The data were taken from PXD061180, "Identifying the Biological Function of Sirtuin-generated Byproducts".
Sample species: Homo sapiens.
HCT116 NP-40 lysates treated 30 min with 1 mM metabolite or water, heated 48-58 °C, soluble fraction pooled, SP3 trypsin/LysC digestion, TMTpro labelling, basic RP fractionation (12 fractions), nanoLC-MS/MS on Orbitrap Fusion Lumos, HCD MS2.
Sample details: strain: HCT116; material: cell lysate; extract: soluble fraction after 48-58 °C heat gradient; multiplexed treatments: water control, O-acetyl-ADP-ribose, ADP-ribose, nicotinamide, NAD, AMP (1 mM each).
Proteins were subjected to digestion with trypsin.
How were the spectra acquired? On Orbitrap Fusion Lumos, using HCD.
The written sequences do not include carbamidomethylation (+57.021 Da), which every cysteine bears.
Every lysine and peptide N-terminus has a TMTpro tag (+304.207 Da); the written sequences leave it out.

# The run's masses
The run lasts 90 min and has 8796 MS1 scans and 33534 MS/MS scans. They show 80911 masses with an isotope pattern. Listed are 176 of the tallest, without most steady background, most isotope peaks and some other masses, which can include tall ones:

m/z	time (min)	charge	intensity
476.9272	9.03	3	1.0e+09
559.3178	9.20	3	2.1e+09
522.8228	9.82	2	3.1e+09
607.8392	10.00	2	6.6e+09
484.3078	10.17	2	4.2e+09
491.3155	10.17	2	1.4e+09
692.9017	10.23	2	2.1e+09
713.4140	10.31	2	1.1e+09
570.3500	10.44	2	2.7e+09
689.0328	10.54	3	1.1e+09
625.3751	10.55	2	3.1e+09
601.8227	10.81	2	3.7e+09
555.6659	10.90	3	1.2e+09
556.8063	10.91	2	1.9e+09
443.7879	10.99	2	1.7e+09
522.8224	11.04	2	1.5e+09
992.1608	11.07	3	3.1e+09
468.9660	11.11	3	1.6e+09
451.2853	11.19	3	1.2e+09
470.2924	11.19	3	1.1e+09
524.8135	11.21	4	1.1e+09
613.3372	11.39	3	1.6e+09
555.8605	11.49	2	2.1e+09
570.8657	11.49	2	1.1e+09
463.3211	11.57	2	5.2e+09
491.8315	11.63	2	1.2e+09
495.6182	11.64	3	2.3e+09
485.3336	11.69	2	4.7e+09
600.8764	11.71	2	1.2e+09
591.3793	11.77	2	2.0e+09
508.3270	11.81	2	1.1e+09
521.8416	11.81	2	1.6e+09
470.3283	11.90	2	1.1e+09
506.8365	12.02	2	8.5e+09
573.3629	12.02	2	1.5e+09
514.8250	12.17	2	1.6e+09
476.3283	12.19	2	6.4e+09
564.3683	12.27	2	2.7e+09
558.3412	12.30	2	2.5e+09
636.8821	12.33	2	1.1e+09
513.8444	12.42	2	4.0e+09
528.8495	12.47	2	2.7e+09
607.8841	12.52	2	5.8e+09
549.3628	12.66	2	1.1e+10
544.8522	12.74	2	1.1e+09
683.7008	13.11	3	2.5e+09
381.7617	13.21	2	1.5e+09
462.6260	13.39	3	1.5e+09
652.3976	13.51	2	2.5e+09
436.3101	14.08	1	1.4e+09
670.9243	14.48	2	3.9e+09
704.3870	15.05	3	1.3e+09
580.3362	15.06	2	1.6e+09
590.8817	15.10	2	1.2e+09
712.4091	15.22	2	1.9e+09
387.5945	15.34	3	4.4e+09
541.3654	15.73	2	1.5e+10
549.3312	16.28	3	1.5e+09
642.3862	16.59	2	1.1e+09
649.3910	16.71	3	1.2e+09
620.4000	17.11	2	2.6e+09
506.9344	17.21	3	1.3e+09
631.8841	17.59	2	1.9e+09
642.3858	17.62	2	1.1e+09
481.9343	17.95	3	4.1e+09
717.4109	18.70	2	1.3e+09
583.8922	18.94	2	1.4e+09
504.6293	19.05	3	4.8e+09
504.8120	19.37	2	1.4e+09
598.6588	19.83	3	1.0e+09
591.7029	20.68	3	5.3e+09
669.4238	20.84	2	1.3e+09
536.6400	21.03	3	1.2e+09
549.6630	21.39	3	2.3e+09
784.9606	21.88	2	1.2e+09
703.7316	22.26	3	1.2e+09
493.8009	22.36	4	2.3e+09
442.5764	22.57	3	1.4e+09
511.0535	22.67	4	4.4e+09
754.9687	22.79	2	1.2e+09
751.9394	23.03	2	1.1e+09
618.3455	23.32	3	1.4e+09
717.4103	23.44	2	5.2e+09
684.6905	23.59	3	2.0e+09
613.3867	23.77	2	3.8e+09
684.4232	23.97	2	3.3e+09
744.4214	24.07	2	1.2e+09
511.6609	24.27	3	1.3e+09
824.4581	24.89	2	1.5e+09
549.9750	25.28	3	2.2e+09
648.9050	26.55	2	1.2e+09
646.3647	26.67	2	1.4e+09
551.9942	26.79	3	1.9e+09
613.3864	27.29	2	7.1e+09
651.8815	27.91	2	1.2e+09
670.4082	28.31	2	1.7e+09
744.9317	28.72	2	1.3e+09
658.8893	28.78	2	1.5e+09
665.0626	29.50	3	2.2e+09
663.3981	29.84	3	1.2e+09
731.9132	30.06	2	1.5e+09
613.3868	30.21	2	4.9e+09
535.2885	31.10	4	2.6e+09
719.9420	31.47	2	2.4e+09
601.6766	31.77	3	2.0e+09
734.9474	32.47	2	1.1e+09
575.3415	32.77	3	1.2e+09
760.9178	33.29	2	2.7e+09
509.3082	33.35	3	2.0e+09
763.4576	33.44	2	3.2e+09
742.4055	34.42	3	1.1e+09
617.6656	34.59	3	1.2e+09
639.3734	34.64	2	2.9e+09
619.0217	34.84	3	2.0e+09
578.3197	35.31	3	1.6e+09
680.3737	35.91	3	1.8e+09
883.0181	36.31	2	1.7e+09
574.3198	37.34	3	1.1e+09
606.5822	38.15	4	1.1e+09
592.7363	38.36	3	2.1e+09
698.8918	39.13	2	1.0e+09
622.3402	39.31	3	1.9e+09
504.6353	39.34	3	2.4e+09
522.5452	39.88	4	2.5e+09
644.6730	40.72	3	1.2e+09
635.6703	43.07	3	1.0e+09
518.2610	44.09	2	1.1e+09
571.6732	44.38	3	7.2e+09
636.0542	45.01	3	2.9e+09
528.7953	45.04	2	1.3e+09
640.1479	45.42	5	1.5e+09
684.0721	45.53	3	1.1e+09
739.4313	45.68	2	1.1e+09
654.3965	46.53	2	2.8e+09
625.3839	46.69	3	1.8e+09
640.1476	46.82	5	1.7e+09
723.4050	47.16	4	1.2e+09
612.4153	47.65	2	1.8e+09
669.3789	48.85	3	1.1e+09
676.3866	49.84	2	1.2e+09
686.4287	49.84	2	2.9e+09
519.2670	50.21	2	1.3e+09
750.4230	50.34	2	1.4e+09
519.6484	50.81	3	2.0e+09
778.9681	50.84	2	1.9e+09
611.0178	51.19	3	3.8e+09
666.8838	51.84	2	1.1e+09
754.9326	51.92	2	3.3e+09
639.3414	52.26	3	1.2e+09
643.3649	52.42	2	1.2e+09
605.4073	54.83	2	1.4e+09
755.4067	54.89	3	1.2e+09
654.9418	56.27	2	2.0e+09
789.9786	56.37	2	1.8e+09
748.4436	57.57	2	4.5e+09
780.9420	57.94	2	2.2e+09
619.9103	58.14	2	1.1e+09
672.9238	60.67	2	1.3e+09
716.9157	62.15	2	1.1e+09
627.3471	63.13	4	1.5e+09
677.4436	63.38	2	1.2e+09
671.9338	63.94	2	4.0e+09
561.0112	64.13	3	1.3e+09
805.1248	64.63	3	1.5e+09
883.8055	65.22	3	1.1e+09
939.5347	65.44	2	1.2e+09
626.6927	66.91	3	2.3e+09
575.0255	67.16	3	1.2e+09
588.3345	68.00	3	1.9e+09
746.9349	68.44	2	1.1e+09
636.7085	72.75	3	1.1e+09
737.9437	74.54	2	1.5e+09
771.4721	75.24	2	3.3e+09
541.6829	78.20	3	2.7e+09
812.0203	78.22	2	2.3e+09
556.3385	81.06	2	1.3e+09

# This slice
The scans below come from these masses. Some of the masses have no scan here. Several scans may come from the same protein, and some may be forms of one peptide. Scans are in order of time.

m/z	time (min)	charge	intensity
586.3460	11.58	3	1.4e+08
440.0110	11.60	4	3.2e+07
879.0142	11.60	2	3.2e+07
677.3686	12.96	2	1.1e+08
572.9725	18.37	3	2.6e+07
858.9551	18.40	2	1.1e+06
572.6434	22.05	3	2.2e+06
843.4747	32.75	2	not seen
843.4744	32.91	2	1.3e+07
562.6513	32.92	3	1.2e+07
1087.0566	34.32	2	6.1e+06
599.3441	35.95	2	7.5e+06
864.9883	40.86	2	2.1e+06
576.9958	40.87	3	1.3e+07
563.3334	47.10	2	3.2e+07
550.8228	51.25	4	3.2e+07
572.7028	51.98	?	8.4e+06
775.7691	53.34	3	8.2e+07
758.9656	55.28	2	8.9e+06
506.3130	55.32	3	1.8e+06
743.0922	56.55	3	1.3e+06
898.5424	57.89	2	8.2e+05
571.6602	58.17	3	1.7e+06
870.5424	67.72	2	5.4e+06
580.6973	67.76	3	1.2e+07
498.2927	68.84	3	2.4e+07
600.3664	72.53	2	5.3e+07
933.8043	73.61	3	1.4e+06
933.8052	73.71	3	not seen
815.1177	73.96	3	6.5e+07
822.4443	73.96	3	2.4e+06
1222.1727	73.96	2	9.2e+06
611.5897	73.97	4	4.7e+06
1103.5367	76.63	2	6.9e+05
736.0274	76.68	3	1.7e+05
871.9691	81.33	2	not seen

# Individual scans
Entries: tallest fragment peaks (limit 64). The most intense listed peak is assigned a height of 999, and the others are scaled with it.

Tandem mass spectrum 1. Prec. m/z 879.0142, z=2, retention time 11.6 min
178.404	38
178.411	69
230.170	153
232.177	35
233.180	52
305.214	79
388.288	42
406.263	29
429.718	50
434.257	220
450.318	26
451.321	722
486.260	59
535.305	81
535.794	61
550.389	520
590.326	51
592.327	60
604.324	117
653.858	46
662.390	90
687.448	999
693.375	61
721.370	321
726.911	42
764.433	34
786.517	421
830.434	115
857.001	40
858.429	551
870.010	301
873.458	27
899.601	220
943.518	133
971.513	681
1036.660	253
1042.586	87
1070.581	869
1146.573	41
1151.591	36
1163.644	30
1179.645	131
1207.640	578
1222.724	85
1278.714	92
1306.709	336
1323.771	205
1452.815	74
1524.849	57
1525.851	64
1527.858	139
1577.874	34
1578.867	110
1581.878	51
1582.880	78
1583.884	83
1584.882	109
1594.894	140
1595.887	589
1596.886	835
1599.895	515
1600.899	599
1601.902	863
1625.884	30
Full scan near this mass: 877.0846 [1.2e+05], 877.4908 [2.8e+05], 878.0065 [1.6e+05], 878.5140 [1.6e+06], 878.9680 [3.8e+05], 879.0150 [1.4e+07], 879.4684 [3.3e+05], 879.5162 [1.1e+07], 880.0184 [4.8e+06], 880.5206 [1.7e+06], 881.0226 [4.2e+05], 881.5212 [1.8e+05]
Fragment assignments:
- 305.21: intact tag
- 406.26: a1
- 429.72: b5(2+)
- 434.26: b1
- 451.32: y1
- 486.26: b6(2+)
- 535.31: b2
- 535.79: b7(2+)
- 550.39: y2
- 592.33: b3
- 604.32: b8(2+)
- 653.86: b9(2+)
- 662.39: y9(2+)
- 687.45: y3
- 693.38: a4
- 721.37: b4
- 786.52: y4
- 830.43: a5
- 858.43: b5
- 870.01: p-H2O(2+)
- 899.60: y5
- 943.52: a6
- 971.51: b6
- 1036.66: y6
- 1042.59: a7
- 1070.58: b7
- 1179.65: a8
- 1207.64: b8
- 1222.72: y8
- 1278.71: a9
- 1306.71: b9
- 1323.77: y9
Shortlist:
#1 ETGEHLVHVK - 0.99
Source protein: Filamin-A (FLNA, P21333)

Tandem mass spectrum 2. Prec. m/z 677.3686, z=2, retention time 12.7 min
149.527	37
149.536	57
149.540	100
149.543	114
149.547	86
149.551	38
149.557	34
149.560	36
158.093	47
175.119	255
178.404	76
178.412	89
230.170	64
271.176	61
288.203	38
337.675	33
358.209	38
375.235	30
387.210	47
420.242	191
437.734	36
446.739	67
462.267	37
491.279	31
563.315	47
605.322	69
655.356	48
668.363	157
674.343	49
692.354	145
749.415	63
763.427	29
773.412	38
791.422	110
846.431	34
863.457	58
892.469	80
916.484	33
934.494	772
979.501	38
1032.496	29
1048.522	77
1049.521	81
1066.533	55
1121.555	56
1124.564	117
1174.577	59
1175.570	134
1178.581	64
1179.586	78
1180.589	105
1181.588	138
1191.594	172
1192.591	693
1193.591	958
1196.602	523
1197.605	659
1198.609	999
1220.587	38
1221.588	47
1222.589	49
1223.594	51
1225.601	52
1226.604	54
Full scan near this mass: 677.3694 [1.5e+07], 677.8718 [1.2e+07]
Fragment assignments:
- 158.09: y1-NH3
- 175.12: y1
- 271.18: y2-NH3
- 288.20: y2
- 358.21: y3-NH3
- 375.24: y3
- 420.24: b1
- 462.27: y4
- 491.28: b2
- 563.32: y5
- 605.32: b3
- 668.36: p-H2O(2+)
- 674.34: b4-H2O
- 692.35: b4
- 749.42: y7
- 763.43: a5
- 773.41: b5-H2O
- 791.42: b5
- 846.43: y8-NH3
- 863.46: y8
- 892.47: b6
- 916.48: y9-H2O
- 934.49: y9
- 979.50: b7
- 1048.52: b8-H2O
- 1049.52: b8-H2O 13C
- 1066.53: b8
Shortlist:
#1 DANSVTSSLR - 0.99
Source protein: eIF5-mimic protein 1 (BZW2, Q9Y6E2)

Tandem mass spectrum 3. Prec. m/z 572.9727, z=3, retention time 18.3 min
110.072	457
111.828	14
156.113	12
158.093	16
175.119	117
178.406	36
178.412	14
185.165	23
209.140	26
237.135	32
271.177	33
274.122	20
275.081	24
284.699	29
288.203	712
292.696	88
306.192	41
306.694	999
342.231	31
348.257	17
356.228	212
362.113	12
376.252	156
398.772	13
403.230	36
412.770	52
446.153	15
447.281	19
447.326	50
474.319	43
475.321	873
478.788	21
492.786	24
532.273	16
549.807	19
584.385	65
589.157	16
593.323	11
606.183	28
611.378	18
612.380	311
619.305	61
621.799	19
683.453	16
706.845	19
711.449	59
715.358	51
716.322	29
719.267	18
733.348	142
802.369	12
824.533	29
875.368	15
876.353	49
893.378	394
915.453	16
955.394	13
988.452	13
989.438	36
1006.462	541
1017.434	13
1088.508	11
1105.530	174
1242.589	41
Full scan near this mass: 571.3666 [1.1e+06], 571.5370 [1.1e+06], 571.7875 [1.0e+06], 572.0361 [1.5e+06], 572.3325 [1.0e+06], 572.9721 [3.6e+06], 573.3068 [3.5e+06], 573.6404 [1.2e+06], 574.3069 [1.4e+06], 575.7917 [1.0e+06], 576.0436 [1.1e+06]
Fragment assignments:
- 110.07: H immonium
- 158.09: y1-NH3
- 175.12: y1
- 209.14: int VH-CO
- 237.14: int VH
- 271.18: y2-NH3
- 274.12: int LC
- 275.08: int CN
- 288.20: y2
- 306.69: b3(2+)
- 348.26: a1
- 356.23: b4(2+)
- 362.11: int CNS
- 376.25: b1
- 403.23: y3
- 412.77: b5(2+)
- 446.15: int NSED
- 447.33: a2
- 475.32: b2
- 492.79: b6(2+)
- 532.27: y4
- 549.81: b7(2+)
- 584.39: a3
- 593.32: b8(2+)
- 612.38: b3
- 619.31: y5
- 621.80: y10(2+)
- 683.45: a4
- 706.85: b10-NH3(2+)
- 711.45: b4
- 715.36: b10(2+)
- 716.32: y6-NH3
- 733.35: y6
- 824.53: b5
- 875.37: y7-H2O
- 876.35: y7-NH3
- 893.38: y7
- 988.45: y8-H2O
- 989.44: y8-NH3
- 1006.46: y8
- 1088.51: y9-NH3
- 1105.53: y9
- 1242.59: y10
Shortlist:
#1 AVHVLCNSEDIR - 0.99
Source protein: Filamin-A (FLNA, P21333)

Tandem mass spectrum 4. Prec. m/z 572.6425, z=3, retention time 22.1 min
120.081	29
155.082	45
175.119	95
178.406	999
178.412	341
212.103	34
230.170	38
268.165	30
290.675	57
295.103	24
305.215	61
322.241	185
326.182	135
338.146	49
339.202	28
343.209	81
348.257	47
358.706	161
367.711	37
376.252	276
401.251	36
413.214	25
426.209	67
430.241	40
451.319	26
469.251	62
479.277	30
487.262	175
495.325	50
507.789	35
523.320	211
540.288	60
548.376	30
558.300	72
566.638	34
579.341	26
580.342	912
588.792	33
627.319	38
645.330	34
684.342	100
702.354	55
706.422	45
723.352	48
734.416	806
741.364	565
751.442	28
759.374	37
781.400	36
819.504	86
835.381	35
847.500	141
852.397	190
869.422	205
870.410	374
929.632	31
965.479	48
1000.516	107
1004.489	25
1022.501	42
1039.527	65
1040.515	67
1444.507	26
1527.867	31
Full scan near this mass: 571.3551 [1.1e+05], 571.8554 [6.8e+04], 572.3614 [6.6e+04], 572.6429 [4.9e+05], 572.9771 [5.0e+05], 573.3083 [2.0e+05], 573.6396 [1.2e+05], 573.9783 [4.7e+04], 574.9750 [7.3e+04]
Fragment assignments: no ion series assigned
Shortlist: unidentified

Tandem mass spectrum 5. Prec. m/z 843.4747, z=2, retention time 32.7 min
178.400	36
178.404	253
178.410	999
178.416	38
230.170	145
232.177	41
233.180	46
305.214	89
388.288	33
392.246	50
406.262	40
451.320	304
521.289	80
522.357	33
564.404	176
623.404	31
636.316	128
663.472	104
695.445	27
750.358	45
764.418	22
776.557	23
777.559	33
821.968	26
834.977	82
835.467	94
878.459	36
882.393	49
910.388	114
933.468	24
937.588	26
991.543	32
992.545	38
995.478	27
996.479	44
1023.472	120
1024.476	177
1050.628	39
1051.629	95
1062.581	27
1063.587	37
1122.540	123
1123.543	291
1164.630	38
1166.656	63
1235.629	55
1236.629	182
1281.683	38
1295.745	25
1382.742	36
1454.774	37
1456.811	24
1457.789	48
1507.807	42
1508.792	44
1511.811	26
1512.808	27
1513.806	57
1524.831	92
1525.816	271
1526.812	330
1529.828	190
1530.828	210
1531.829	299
Fragment assignments:
- 305.21: intact tag
- 406.26: b1
- 451.32: y1
- 521.29: b2
- 564.40: y2
- 636.32: b3
- 663.47: y3
- 750.36: b4
- 776.56: y4
- 882.39: a5
- 910.39: b5
- 995.48: a6
- 1023.47: b6
- 1050.63: y6
- 1122.54: b7
- 1235.63: b8
Shortlist:
#1 TDDNCIVLK - 0.99
Source protein: Armadillo repeat-containing protein 8 (ARMC8, Q8IUR7)

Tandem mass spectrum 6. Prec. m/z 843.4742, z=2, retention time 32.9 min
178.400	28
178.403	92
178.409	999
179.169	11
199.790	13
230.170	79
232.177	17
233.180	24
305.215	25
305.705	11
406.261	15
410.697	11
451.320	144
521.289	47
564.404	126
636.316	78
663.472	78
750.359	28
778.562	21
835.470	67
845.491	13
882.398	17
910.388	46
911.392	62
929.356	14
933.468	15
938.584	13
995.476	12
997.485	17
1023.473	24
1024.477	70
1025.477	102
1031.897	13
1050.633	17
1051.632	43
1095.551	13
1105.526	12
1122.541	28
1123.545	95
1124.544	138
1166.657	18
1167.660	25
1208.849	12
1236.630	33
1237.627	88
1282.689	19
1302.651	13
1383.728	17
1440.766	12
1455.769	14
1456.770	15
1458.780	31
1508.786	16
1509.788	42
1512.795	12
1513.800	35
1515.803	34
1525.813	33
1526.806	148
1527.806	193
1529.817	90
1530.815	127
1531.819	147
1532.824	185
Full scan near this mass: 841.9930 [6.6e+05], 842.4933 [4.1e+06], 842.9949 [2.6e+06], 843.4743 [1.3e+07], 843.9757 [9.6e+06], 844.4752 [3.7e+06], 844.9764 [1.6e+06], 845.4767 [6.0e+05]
The same precursor as scan 5 and at about the same time. Shared peaks include that scan's b4, b5, b6, b7, y1, y2, y3 and y6.
Fragment assignments:
- 305.22: intact tag
- 406.26: b1
- 451.32: y1
- 521.29: b2
- 564.40: y2
- 636.32: b3
- 663.47: y3
- 750.36: b4
- 882.40: a5
- 910.39: b5
- 995.48: a6
- 1023.47: b6
- 1050.63: y6
- 1122.54: b7
Shortlist:
#1 TDDNCIVLK - 0.99
Source protein: Armadillo repeat-containing protein 8 (ARMC8, Q8IUR7)

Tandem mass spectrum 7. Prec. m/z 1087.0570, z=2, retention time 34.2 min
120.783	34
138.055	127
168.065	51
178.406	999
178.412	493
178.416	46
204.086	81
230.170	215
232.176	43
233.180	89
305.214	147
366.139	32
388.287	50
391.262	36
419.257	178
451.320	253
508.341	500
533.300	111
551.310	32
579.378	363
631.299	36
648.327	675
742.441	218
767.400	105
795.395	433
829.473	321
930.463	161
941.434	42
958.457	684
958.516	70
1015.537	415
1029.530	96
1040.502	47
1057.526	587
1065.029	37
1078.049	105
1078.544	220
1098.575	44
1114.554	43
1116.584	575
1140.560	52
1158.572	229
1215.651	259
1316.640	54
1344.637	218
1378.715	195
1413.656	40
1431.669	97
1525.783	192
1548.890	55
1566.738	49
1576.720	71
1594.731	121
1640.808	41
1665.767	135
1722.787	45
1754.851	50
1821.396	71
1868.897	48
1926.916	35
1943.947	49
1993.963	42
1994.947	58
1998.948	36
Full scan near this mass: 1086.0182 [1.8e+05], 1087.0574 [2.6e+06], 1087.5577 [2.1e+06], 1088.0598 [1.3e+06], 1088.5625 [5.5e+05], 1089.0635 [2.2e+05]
Fragment assignments:
- 305.21: intact tag
- 391.26: a1
- 419.26: b1
- 451.32: y1
- 508.34: y2
- 533.30: b2
- 579.38: y3
- 631.30: b3-NH3
- 648.33: b3
- 742.44: y4
- 767.40: a4
- 795.40: b4
- 829.47: y5
- 930.46: a5
- 941.43: b5-NH3
- 958.46: b5
- 958.52: y6
- 1015.54: y7
- 1029.53: a6
- 1040.50: b6-NH3
- 1057.53: b6
- 1078.05: p-H2O(2+)
- 1078.54: p-NH3(2+)
- 1098.58: y8-H2O
- 1116.58: y8
- 1140.56: b7-H2O
- 1158.57: b7
- 1215.65: y9
- 1316.64: a9
- 1344.64: b9
- 1378.72: y10
- 1413.66: b10-H2O
- 1431.67: b10
- 1525.78: y11
- 1566.74: a11
- 1576.72: b11-H2O
- 1594.73: b11
- 1640.81: y12
- 1665.77: b12
- 1722.79: b13
- 1754.85: y13
Shortlist:
#1 NNDFYVTGESYAGK - 0.99
Source protein: Probable serine carboxypeptidase CPVL (CPVL, Q9H3G5)

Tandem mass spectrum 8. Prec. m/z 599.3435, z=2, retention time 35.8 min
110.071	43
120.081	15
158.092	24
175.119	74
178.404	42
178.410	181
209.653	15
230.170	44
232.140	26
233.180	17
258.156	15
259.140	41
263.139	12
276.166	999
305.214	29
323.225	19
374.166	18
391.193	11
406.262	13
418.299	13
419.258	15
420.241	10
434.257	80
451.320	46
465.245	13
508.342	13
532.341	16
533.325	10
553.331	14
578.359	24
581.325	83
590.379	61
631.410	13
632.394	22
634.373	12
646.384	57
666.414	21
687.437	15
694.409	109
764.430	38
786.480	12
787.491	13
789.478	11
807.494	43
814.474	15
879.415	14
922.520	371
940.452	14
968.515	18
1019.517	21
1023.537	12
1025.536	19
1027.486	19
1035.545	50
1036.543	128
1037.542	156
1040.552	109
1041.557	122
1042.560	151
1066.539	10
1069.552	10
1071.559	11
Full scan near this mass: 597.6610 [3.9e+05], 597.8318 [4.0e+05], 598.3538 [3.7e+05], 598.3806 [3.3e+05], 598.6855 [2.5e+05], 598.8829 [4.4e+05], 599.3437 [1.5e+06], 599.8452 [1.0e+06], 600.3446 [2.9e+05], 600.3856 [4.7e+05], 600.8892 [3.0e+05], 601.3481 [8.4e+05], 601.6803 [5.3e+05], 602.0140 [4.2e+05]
Fragment assignments:
- 120.08: F immonium
- 158.09: y1-NH3
- 175.12: y1
- 258.16: y2-H2O
- 259.14: y2-NH3
- 276.17: y2
- 305.21: intact tag
- 374.17: y3-NH3
- 391.19: y3
- 406.26: a1
- 434.26: b1
- 553.33: a2
- 581.33: b2
- 666.41: a3
- 694.41: b3
- 764.43: y6
- 789.48: b4-H2O
- 807.49: b4
- 922.52: b5
Shortlist:
#1 EFIIDTR - 0.98
Source protein: Filamin-A (FLNA, P21333) (or a close relative)

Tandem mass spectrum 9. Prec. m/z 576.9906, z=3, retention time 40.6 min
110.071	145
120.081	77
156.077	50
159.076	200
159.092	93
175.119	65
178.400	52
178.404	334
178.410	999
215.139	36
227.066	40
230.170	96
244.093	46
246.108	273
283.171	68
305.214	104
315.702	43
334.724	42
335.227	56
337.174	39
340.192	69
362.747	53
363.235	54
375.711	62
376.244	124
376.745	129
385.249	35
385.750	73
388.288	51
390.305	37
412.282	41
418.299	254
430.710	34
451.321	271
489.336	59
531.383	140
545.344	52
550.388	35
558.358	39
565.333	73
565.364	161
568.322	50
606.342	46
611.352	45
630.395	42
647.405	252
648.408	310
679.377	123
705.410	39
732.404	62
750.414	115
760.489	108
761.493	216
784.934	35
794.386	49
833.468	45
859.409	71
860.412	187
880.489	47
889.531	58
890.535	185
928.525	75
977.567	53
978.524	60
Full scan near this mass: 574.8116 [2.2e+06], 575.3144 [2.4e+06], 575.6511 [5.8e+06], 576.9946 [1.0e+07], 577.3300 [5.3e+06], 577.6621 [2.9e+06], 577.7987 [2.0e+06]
Fragment assignments:
- 159.09: W immonium
- 305.21: intact tag
- 390.31: a1
- 418.30: b1
- 451.32: y1
- 565.33: b2
- 565.36: y2
- 679.38: b3
- 732.40: b4-H2O
- 750.41: b4
- 880.49: y4
- 978.52: b6
Shortlist:
#1 IM[+15.9949]NAVEWNK - 0.99
Source protein: eIF5-mimic protein 1 (BZW2, Q9Y6E2)

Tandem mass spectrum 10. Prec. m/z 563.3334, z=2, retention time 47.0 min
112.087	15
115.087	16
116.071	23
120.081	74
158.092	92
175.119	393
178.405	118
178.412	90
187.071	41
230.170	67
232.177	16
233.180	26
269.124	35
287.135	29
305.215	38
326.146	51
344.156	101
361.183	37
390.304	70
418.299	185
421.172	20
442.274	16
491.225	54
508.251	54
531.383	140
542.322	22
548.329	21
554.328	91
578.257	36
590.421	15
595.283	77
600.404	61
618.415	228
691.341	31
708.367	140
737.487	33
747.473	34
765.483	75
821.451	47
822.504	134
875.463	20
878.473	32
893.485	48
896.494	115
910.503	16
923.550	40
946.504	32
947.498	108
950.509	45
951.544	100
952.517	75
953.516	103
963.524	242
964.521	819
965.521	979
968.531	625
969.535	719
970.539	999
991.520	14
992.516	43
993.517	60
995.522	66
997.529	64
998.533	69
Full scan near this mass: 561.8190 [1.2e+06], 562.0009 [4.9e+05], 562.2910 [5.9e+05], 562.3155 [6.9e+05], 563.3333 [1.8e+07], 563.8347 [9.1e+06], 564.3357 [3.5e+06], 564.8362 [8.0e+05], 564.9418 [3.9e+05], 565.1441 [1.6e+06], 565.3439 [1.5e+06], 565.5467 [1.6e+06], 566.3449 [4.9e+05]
Fragment assignments:
- 112.09: R-NH3 immonium
- 120.08: F immonium
- 158.09: y1-NH3
- 175.12: y1
- 287.14: y2-NH3
- 305.22: intact tag
- 344.16: y3-NH3
- 361.18: y3
- 390.30: a1
- 418.30: b1
- 421.17: int SFGE
- 491.23: y4-NH3
- 508.25: y4
- 531.38: b2
- 554.33: p-H2O(2+)
- 578.26: y5-NH3
- 590.42: a3
- 595.28: y5
- 600.40: b3-H2O
- 618.42: b3
- 691.34: y6-NH3
- 708.37: y6
- 737.49: a4
- 747.47: b4-H2O
- 765.48: b4
- 822.50: b5
- 923.55: a6
- 951.54: b6
Shortlist:
#1 LLSFGER - 0.99
Source protein: ATPase PAAT (PAAT, Q9H8K7)

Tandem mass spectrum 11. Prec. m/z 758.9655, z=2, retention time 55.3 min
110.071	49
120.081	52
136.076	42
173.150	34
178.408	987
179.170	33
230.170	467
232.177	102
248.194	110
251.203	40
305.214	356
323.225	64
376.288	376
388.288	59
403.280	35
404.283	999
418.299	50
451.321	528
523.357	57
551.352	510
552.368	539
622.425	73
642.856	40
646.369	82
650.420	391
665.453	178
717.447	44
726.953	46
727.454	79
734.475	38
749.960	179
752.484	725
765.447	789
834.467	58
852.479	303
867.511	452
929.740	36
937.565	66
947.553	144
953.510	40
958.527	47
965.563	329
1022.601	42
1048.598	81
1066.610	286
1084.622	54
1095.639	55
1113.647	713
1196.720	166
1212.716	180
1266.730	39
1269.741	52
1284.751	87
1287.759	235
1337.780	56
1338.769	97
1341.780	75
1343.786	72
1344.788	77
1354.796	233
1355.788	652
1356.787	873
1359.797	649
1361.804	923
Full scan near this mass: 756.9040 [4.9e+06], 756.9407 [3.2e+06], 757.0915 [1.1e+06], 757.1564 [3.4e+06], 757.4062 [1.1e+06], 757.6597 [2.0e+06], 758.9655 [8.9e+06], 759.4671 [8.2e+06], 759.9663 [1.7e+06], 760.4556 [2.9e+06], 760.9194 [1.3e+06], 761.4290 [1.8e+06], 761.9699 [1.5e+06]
Fragment assignments:
- 120.08: F immonium
- 305.21: intact tag
- 376.29: a1
- 404.28: b1
- 451.32: y1
- 523.36: a2
- 551.35: b2
- 552.37: y2
- 622.43: a3
- 650.42: b3
- 665.45: y3
- 734.48: y4-H2O
- 749.96: p-H2O(2+)
- 752.48: y4
- 765.45: b4
- 834.47: b5-H2O
- 852.48: b5
- 867.51: y5
- 937.57: a6
- 947.55: b6-H2O
- 965.56: b6
- 1048.60: b7-H2O
- 1066.61: b7
- 1095.64: y7-H2O
- 1113.65: y7
Shortlist:
#1 VFVDSLTK - 0.99
Source protein: Filamin-A (FLNA, P21333)

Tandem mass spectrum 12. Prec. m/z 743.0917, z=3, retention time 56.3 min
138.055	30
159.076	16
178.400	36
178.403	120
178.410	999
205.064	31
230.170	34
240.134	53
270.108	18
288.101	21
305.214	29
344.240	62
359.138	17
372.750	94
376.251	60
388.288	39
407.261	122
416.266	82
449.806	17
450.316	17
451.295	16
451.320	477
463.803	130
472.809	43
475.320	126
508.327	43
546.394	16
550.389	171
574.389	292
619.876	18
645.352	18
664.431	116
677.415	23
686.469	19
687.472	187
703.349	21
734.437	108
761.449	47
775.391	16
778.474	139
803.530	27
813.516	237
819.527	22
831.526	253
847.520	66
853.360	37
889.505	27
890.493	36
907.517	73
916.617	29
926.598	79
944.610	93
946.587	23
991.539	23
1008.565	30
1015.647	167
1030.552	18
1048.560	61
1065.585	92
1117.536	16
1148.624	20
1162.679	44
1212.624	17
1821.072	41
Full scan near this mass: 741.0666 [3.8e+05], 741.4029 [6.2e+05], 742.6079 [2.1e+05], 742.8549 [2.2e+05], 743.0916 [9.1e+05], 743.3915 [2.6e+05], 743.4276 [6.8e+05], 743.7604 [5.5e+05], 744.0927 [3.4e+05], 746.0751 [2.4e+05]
Fragment assignments:
- 159.08: int GT
- 205.06: int M[+15.9949]G
- 305.21: intact tag
- 376.25: b1
- 451.32: y1
- 475.32: b2
- 546.39: a3
- 550.39: y2
- 574.39: b3
- 664.43: y3
- 687.47: b4
- 761.45: y4-NH3
- 778.47: y4
- 803.53: a6
- 813.52: b6-H2O
- 831.53: b6
- 889.51: y5-H2O
- 890.49: y5-NH3
- 907.52: y5
- 916.62: a7
- 926.60: b7-H2O
- 944.61: b7
- 991.54: y6-NH3
- 1008.57: y6
- 1015.65: b8
- 1048.56: y7-NH3
- 1065.59: y7
- 1148.62: y8-CH4SO
- 1162.68: b9
- 1212.62: y8
Shortlist:
#1 AVVLGSLAM[+15.9949]GTENNVK - 0.99
Source protein: Armadillo repeat-containing protein 8 (ARMC8, Q8IUR7)

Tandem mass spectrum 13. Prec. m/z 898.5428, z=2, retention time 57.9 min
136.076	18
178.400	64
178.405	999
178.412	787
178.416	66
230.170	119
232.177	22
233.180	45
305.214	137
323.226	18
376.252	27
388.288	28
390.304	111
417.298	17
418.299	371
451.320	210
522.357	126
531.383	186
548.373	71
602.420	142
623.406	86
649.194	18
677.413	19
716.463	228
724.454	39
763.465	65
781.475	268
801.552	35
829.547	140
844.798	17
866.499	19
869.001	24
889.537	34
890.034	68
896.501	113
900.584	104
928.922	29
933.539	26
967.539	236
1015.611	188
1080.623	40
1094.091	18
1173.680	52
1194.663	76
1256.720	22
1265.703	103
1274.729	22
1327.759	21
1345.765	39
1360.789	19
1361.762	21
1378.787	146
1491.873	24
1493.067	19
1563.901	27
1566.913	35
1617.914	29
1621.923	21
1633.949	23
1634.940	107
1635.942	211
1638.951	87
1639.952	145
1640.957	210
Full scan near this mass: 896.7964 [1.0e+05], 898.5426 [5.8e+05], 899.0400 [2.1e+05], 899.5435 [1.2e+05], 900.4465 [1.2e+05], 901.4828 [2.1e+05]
Fragment assignments:
- 305.21: intact tag
- 390.30: a1
- 418.30: b1
- 451.32: y1
- 522.36: y2
- 531.38: b2
- 602.42: b3
- 623.41: y3
- 716.46: b4
- 724.45: y4
- 763.47: y5-H2O
- 781.48: y5
- 801.55: a5
- 829.55: b5
- 889.54: p-H2O(2+)
- 890.03: p-NH3(2+)
- 896.50: y6
- 900.58: b6
- 967.54: y7
- 1015.61: b7
- 1080.62: y8
- 1173.68: b9
- 1194.66: y9
- 1256.72: b10-H2O
- 1265.70: y10
- 1274.73: b10
- 1327.76: b11-H2O
- 1345.77: b11
- 1360.79: y11-H2O
- 1361.76: y11-NH3
- 1378.79: y11
Shortlist:
#1 ILANIADGTTAK - 0.99
Source protein: Armadillo repeat-containing protein 8 (ARMC8, Q8IUR7)

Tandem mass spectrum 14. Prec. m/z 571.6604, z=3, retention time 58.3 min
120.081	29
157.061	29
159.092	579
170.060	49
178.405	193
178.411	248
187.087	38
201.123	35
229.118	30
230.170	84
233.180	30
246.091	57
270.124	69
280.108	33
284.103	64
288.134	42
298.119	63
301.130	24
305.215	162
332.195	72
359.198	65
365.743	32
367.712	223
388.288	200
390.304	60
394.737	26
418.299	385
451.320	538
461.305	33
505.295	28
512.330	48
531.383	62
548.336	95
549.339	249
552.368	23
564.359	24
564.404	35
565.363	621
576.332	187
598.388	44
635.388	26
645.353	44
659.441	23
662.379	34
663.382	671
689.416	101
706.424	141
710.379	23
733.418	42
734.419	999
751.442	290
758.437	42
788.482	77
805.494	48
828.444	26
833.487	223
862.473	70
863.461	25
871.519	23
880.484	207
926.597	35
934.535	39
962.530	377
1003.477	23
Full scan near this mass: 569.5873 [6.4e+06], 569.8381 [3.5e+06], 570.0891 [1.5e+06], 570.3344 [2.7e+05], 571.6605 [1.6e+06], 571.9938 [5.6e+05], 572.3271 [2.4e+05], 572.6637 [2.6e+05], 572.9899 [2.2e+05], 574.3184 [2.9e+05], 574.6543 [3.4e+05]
Against scan 9, this peptide measures about 15.99 Da lighter. Shared peaks include scan 9's b1, y1, y2 and y4. Shifted by that mass: that scan's b2 to 549.34, b3 to 663.38, b4 to 734.42, b6 to 962.53.
Fragment assignments:
- 159.09: W immonium
- 201.12: int VE-CO
- 229.12: int VE
- 246.09: int MN
- 301.13: int WN
- 305.22: intact tag
- 367.71: y3-NH3(2+)
- 390.30: a1
- 418.30: b1
- 451.32: y1
- 548.34: y2-NH3
- 549.34: b2
- 565.36: y2
- 635.39: a3
- 663.38: b3
- 706.42: a4
- 734.42: b4
- 751.44: y3
- 805.49: a5
- 833.49: b5
- 862.47: y4-H2O
- 863.46: y4-NH3
- 880.48: y4
- 934.54: a6
- 962.53: b6
Shortlist:
#1 IMNAVEWNK - 0.99
Source protein: eIF5-mimic protein 1 (BZW2, Q9Y6E2)

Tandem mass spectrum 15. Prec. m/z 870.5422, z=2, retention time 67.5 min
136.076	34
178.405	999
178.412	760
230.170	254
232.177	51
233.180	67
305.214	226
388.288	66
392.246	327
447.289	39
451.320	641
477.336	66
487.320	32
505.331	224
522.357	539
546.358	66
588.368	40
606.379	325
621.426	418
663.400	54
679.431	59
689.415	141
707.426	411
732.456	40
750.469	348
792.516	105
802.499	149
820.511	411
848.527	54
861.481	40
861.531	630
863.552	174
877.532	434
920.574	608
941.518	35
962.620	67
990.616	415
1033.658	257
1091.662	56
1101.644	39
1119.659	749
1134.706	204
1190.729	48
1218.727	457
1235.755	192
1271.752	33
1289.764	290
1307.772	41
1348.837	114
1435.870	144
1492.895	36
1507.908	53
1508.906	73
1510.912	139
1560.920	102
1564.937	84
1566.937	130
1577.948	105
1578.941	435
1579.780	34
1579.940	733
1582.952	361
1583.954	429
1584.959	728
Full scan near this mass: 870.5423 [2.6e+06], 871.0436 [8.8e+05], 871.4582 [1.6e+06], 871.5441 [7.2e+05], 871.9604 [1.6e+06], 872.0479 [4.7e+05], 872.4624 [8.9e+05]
Fragment assignments:
- 305.21: intact tag
- 392.25: b1
- 451.32: y1
- 477.34: a2
- 487.32: b2-H2O
- 505.33: b2
- 522.36: y2
- 588.37: b3-H2O
- 606.38: b3
- 621.43: y3
- 679.43: a4
- 689.42: b4-H2O
- 707.43: b4
- 732.46: y4-H2O
- 750.47: y4
- 792.52: a5
- 802.50: b5-H2O
- 820.51: b5
- 861.53: p-H2O(2+)
- 863.55: y5
- 877.53: b6
- 920.57: y6
- 962.62: a7
- 990.62: b7
- 1033.66: y7
- 1091.66: a8
- 1101.64: b8-H2O
- 1119.66: b8
- 1134.71: y8
- 1190.73: a9
- 1218.73: b9
- 1235.76: y9
- 1271.75: b10-H2O
- 1289.76: b10
- 1348.84: y10
Shortlist:
#1 SLTTLGLEVAK - 0.99
Source protein: Lamina-associated polypeptide 2, isoform alpha (TMPO, P42166)

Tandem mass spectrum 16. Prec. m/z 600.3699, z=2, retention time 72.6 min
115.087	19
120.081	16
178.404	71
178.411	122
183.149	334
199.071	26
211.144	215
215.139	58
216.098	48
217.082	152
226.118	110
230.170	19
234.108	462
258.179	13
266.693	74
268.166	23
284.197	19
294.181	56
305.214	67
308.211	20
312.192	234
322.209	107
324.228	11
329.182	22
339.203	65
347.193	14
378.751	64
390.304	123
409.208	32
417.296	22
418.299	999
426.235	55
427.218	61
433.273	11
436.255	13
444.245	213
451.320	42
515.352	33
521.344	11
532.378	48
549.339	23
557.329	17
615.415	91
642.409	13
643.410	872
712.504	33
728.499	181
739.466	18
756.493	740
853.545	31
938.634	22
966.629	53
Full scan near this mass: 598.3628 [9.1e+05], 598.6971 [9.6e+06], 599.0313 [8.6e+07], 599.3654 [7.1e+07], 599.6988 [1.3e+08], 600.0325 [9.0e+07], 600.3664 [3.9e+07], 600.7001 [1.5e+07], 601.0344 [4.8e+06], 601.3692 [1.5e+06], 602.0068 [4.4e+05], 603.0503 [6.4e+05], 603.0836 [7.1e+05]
Fragment assignments:
- 183.15: int LP-CO
- 211.14: int LP
- 215.14: int IT
- 216.10: y2-H2O
- 217.08: y2-NH3
- 226.12: int PQ
- 234.11: y2
- 294.18: int PIT-H2O
- 305.21: intact tag
- 312.19: int PIT
- 324.23: int LPI
- 329.18: y3-H2O
- 339.20: int PQL
- 347.19: y3
- 390.30: a1
- 418.30: b1
- 426.24: y4-H2O
- 427.22: y4-NH3
- 436.26: int PQLP
- 444.25: y4
- 515.35: b2
- 549.34: int PQLPI
- 557.33: y5
- 615.42: a3
- 643.41: b3
- 728.50: a4
- 739.47: b4-NH3
- 756.49: b4
- 853.55: b5
- 938.63: a6
- 966.63: b6
Shortlist:
#1 LPQLPITN - 0.99
Source protein: Filamin-A (FLNA, P21333)

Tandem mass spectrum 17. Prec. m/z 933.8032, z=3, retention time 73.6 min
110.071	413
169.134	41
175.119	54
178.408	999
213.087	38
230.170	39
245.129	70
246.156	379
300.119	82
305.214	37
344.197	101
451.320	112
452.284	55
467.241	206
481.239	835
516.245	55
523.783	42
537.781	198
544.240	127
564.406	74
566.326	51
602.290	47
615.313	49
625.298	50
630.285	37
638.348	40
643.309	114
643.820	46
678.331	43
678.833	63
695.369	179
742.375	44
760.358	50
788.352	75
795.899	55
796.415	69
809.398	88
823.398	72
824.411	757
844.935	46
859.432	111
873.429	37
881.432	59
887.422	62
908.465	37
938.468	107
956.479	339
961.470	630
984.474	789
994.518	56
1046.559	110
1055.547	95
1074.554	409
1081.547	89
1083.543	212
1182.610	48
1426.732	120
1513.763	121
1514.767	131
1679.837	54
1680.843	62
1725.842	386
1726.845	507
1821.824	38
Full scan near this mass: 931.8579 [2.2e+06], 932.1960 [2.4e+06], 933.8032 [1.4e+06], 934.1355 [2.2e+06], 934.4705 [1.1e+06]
Fragment assignments:
- 110.07: H immonium
- 175.12: y1
- 213.09: int PD
- 245.13: int PF
- 246.16: y2
- 300.12: int PDS
- 305.21: intact tag
- 344.20: int PFV
- 452.28: b1
- 481.24: b5(2+)
- 537.78: b6(2+)
- 544.24: int PDSPF
- 566.33: b2
- 602.29: y6
- 643.31: int PDSPFV
- 643.82: b8(2+)
- 695.37: b3
- 788.35: y8
- 796.42: a4
- 809.40: b11(2+)
- 824.41: b4
- 887.42: y9
- 908.47: b13(2+)
- 961.47: b5
- 984.47: y10
- 1046.56: a6
- 1074.55: b6
- 1083.54: y11
- 1182.61: y12
- 1426.73: y14
- 1513.76: y15
- 1514.77: y15 13C
- 1725.84: y17
- 1726.85: y17 13C
Shortlist:
#1 FNEEHIPDSPFVVPVAS[+27.9949]PSGDAR - 0.55
#2 FNEEHIPDSPFVVPVASPS[+27.9949]GDAR - 0.25
The doubt is over which residue is modified.
Source protein: Filamin-A (FLNA, P21333)

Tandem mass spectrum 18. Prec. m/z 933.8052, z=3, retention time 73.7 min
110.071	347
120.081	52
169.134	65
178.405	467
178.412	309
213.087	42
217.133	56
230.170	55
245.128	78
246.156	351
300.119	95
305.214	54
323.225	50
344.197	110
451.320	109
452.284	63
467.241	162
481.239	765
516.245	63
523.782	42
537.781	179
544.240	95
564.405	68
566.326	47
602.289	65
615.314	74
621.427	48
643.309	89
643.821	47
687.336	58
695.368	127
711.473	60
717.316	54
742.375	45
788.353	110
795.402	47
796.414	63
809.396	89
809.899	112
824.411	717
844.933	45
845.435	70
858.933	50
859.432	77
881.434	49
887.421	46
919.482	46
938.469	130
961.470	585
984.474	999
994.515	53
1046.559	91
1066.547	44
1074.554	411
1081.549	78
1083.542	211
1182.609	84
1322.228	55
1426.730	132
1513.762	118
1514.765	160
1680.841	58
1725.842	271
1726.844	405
Fragment assignments:
- 110.07: H immonium
- 120.08: F immonium
- 213.09: int PD
- 217.13: int PF-CO
- 245.13: int PF
- 246.16: y2
- 300.12: int PDS
- 305.21: intact tag
- 344.20: int PFV
- 452.28: b1
- 481.24: b5(2+)
- 537.78: b6(2+)
- 544.24: int PDSPF
- 566.33: b2
- 602.29: y6
- 643.31: int PDSPFV
- 643.82: b8(2+)
- 687.34: b9(2+)
- 695.37: b3
- 717.32: y7
- 788.35: y8
- 796.41: a4
- 809.40: b11(2+)
- 809.90: b11(2+) 13C
- 824.41: b4
- 858.93: b12(2+)
- 859.43: b12(2+) 13C
- 887.42: y9
- 961.47: b5
- 984.47: y10
- 1046.56: a6
- 1074.55: b6
- 1083.54: y11
- 1182.61: y12
- 1426.73: y14
- 1513.76: y15
- 1514.77: y15 13C
- 1725.84: y17
- 1726.84: y17 13C
Shortlist:
#1 FNEEHIPDSPFVVPVAS[+27.9949]PSGDAR - 0.85
Source protein: Filamin-A (FLNA, P21333)

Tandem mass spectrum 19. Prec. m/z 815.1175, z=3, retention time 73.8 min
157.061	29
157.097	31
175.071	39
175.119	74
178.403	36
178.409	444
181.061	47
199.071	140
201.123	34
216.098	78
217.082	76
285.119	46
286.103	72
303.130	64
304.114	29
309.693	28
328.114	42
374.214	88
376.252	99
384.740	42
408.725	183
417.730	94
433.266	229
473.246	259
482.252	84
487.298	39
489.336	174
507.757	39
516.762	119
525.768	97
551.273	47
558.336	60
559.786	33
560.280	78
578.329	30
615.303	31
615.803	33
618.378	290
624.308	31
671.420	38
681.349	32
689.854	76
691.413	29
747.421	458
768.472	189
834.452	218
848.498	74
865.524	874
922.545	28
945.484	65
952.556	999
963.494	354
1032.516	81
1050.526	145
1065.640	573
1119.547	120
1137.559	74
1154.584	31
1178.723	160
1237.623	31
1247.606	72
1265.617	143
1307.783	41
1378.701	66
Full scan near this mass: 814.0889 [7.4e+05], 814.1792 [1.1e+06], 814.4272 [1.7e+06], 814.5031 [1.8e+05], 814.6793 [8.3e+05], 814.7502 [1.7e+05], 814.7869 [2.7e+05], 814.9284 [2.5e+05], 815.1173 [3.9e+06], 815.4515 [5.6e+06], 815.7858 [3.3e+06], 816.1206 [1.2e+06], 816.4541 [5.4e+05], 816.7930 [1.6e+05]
Fragment assignments:
- 157.06: int SS-H2O
- 175.07: int SS
- 175.12: y1
- 199.07: int ES-H2O
- 201.12: int IS
- 216.10: int SQ
- 217.08: int ES
- 285.12: int SSQ-H2O
- 286.10: int SES-H2O
- 303.13: int SSQ
- 304.11: int SES
- 376.25: b1
- 384.74: y7(2+)
- 433.27: y8(2+)
- 487.30: y4
- 489.34: b2
- 558.34: y5
- 578.33: int PPLAQA
- 618.38: b3
- 671.42: y6
- 747.42: b4
- 768.47: y7
- 834.45: b5
- 848.50: y8-NH3
- 865.52: y8
- 945.48: b6-H2O
- 952.56: y9
- 963.49: b6
- 1032.52: b7-H2O
- 1050.53: b7
- 1065.64: y10
- 1119.55: b8-H2O
- 1137.56: b8
- 1178.72: y11
- 1237.62: a9
- 1247.61: b9-H2O
- 1265.62: b9
- 1378.70: b10
Shortlist:
#1 ALEESESSQLISPPLAQAIR - 0.99
Source protein: Lamina-associated polypeptide 2, isoform alpha (TMPO, P42166)

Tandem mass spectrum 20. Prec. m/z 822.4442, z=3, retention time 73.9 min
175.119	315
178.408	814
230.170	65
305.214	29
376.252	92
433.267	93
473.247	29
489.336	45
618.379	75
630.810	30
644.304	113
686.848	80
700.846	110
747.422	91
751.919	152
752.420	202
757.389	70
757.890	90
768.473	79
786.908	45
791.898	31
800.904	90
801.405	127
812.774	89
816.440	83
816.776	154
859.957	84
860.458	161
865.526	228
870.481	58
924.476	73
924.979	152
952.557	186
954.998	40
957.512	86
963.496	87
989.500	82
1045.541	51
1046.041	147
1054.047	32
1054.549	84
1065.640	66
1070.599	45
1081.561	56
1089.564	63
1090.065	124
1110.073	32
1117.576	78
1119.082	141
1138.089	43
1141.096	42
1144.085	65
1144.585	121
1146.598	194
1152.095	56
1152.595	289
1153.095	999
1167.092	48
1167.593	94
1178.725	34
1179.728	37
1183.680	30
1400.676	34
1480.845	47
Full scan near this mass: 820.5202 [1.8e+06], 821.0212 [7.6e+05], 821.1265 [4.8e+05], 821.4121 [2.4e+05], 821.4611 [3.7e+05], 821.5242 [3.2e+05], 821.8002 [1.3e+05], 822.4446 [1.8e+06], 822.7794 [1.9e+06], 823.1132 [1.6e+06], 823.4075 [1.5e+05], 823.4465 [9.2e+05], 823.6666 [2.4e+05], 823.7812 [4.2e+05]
Relative to scan 19, this peptide measures about 21.98 Da heavier. The peaks in common include scan 19's b4, y1, y7, y8, y8(2+), y9, y10 and y11. Shifted by that mass: scan 19's b10 to 1400.68.
Fragment assignments:
- 175.12: y1
- 305.21: intact tag
- 376.25: b1
- 433.27: y8(2+)
- 489.34: b2
- 618.38: b3
- 747.42: b4
- 768.47: y7
- 816.44: y15(2+)
- 816.78: p-NH3(3+)
- 859.96: y16(2+)
- 860.46: y16(2+) 13C
- 865.53: y8
- 924.48: y17(2+)
- 924.98: y17(2+) 13C
- 952.56: y9
- 1045.54: y19(2+)
- 1065.64: y10
- 1178.73: y11
- 1179.73: y11 13C
- 1400.68: b10
- 1480.85: y14
Shortlist:
#1 ALEESESSQLISPPLAQAIR and a sodium ion in place of a proton (+21.982 Da), position not fixed by the fragments - 0.90
Source protein: Lamina-associated polypeptide 2, isoform alpha (TMPO, P42166)

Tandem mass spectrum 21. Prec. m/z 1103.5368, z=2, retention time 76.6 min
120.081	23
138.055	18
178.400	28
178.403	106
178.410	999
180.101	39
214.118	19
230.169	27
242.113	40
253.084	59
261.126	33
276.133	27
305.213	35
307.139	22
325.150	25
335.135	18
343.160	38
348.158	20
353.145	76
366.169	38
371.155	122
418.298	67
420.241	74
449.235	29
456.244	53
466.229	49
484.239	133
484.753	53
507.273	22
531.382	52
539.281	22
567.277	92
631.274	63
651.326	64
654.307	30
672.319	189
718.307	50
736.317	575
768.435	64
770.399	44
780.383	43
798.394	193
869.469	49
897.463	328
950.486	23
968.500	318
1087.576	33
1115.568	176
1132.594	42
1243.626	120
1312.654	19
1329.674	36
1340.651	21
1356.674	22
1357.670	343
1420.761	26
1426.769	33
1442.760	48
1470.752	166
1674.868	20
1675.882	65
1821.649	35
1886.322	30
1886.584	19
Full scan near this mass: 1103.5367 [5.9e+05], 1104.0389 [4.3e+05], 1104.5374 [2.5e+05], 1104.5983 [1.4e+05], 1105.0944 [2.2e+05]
Fragment assignments:
- 120.08: F immonium
- 242.11: int PGS
- 253.08: y2
- 261.13: int LM[+15.9949]
- 276.13: int FQ
- 305.21: intact tag
- 348.16: y3-H2O
- 366.17: y3
- 371.16: int PGSE
- 420.24: b1
- 484.24: int PGSEL
- 507.27: b2
- 631.27: int PGSELM[+15.9949]
- 651.33: b4
- 672.32: y7-CH4SO
- 718.31: y7-H2O
- 736.32: y7
- 770.40: a5
- 780.38: b5-H2O
- 798.39: b5
- 869.47: a6
- 897.46: b6
- 950.49: b7-H2O
- 968.50: b7
- 1087.58: a8
- 1115.57: b8
- 1243.63: b9
- 1329.67: a10
- 1340.65: b10-NH3
- 1357.67: b10
- 1442.76: a11
- 1470.75: b11
Shortlist:
#1 DSGSFVAFQNIPGSELM[+15.9949]S - 0.99
Source protein: Lamina-associated polypeptide 2, isoform alpha (TMPO, P42166)

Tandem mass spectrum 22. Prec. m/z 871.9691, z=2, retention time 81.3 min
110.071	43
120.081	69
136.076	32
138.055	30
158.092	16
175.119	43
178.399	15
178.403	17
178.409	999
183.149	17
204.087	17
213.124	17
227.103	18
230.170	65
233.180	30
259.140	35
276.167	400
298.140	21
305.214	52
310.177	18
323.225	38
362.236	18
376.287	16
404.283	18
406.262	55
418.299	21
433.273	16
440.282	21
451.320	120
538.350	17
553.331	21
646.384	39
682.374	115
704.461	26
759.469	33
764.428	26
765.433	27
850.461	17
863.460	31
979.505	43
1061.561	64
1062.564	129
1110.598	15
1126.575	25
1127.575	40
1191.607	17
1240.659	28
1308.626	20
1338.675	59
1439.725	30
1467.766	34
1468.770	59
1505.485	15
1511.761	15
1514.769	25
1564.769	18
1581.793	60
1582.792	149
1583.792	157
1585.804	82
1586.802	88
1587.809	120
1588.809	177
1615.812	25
Against scan 8, this peptide measures about 545.25 Da heavier. Shared peaks include that scan's y1, y2 and y6. Shifted by that mass: that scan's b1 to 979.51 (b6 here), b2 to 1126.58 (b7 here), b5 to 1467.77 (b10 here).
Fragment assignments:
- 120.08: F immonium
- 158.09: y1-NH3
- 175.12: y1
- 259.14: y2-NH3
- 276.17: y2
- 298.14: int EPA
- 305.21: intact tag
- 406.26: b1
- 553.33: b2
- 682.37: b3
- 764.43: y6
- 850.46: b5
- 863.46: p-NH3(2+)
- 979.51: b6
- 1061.56: y9
- 1126.58: b7
- 1467.77: b10
- 1468.77: b10 13C
Shortlist:
#1 TFEPAEFIIDTR - 0.99
Source protein: Filamin-A (FLNA, P21333)

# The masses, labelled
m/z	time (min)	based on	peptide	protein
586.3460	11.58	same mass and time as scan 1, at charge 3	ETGEHLVHVK	FLNA
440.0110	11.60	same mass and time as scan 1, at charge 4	ETGEHLVHVK	FLNA
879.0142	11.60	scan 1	ETGEHLVHVK	FLNA
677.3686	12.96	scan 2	DANSVTSSLR	BZW2
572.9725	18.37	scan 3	AVHVLCNSEDIR	FLNA
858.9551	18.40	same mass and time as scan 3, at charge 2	AVHVLCNSEDIR	FLNA
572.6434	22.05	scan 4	unknown	-
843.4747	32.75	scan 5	TDDNCIVLK	ARMC8
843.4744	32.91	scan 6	TDDNCIVLK	ARMC8
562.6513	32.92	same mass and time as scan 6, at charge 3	TDDNCIVLK	ARMC8
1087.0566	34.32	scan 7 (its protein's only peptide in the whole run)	NNDFYVTGESYAGK	CPVL (rests on one peptide)
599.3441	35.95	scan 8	EFIIDTR	FLNA (or a close relative)
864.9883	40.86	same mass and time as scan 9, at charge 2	IM[+15.9949]NAVEWNK	BZW2
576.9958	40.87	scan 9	IM[+15.9949]NAVEWNK	BZW2
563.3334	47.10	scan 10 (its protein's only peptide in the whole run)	LLSFGER	PAAT (rests on one peptide)
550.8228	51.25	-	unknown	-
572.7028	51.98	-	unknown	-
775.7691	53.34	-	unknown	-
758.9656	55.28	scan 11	VFVDSLTK	FLNA
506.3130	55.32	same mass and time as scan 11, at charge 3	VFVDSLTK	FLNA
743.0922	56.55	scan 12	AVVLGSLAM[+15.9949]GTENNVK	ARMC8
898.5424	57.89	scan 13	ILANIADGTTAK	ARMC8
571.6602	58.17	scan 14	IMNAVEWNK	BZW2
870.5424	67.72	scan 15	SLTTLGLEVAK	TMPO
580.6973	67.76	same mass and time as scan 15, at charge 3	SLTTLGLEVAK	TMPO
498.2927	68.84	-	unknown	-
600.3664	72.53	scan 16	LPQLPITN	FLNA
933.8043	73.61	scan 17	FNEEHIPDSPFVVPVAS[+27.9949]PSGDAR (site uncertain)	FLNA
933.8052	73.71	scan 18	FNEEHIPDSPFVVPVAS[+27.9949]PSGDAR	FLNA
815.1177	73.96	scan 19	ALEESESSQLISPPLAQAIR	TMPO
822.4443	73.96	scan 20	ALEESESSQLISPPLAQAIR with a sodium ion in place of a proton (+21.982 Da); the site is not settled	TMPO
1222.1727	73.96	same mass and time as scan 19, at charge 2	ALEESESSQLISPPLAQAIR	TMPO
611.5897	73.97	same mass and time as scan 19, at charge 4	ALEESESSQLISPPLAQAIR	TMPO
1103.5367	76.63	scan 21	DSGSFVAFQNIPGSELM[+15.9949]S	TMPO
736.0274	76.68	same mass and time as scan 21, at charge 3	DSGSFVAFQNIPGSELM[+15.9949]S	TMPO
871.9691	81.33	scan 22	TFEPAEFIIDTR	FLNA

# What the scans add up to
- Scans 1, 3, 8, 11, 16, 17, 18 and 22: 7 peptides of Filamin-A (FLNA, P21333). These scans cover residues 180-187, 644-655, 2015-2024, 2062-2073, 2311-2333 and 2533-2540 of its 2647 residues. 1 of the peptides could also come from a close relative.
- Scans 2, 9 and 14: 2 peptides of eIF5-mimic protein 1 (BZW2, Q9Y6E2). These scans cover residues 199-208 and 301-309 of its 419 residues.
- Scans 5, 6, 12 and 13: 3 peptides of Armadillo repeat-containing protein 8 (ARMC8, Q8IUR7). These scans cover residues 84-99, 271-279 and 579-590 of its 673 residues.
- Scans 15, 19, 20 and 21: 3 peptides of Lamina-associated polypeptide 2, isoform alpha (TMPO, P42166). These scans cover residues 359-378, 441-458 and 468-478 of its 694 residues.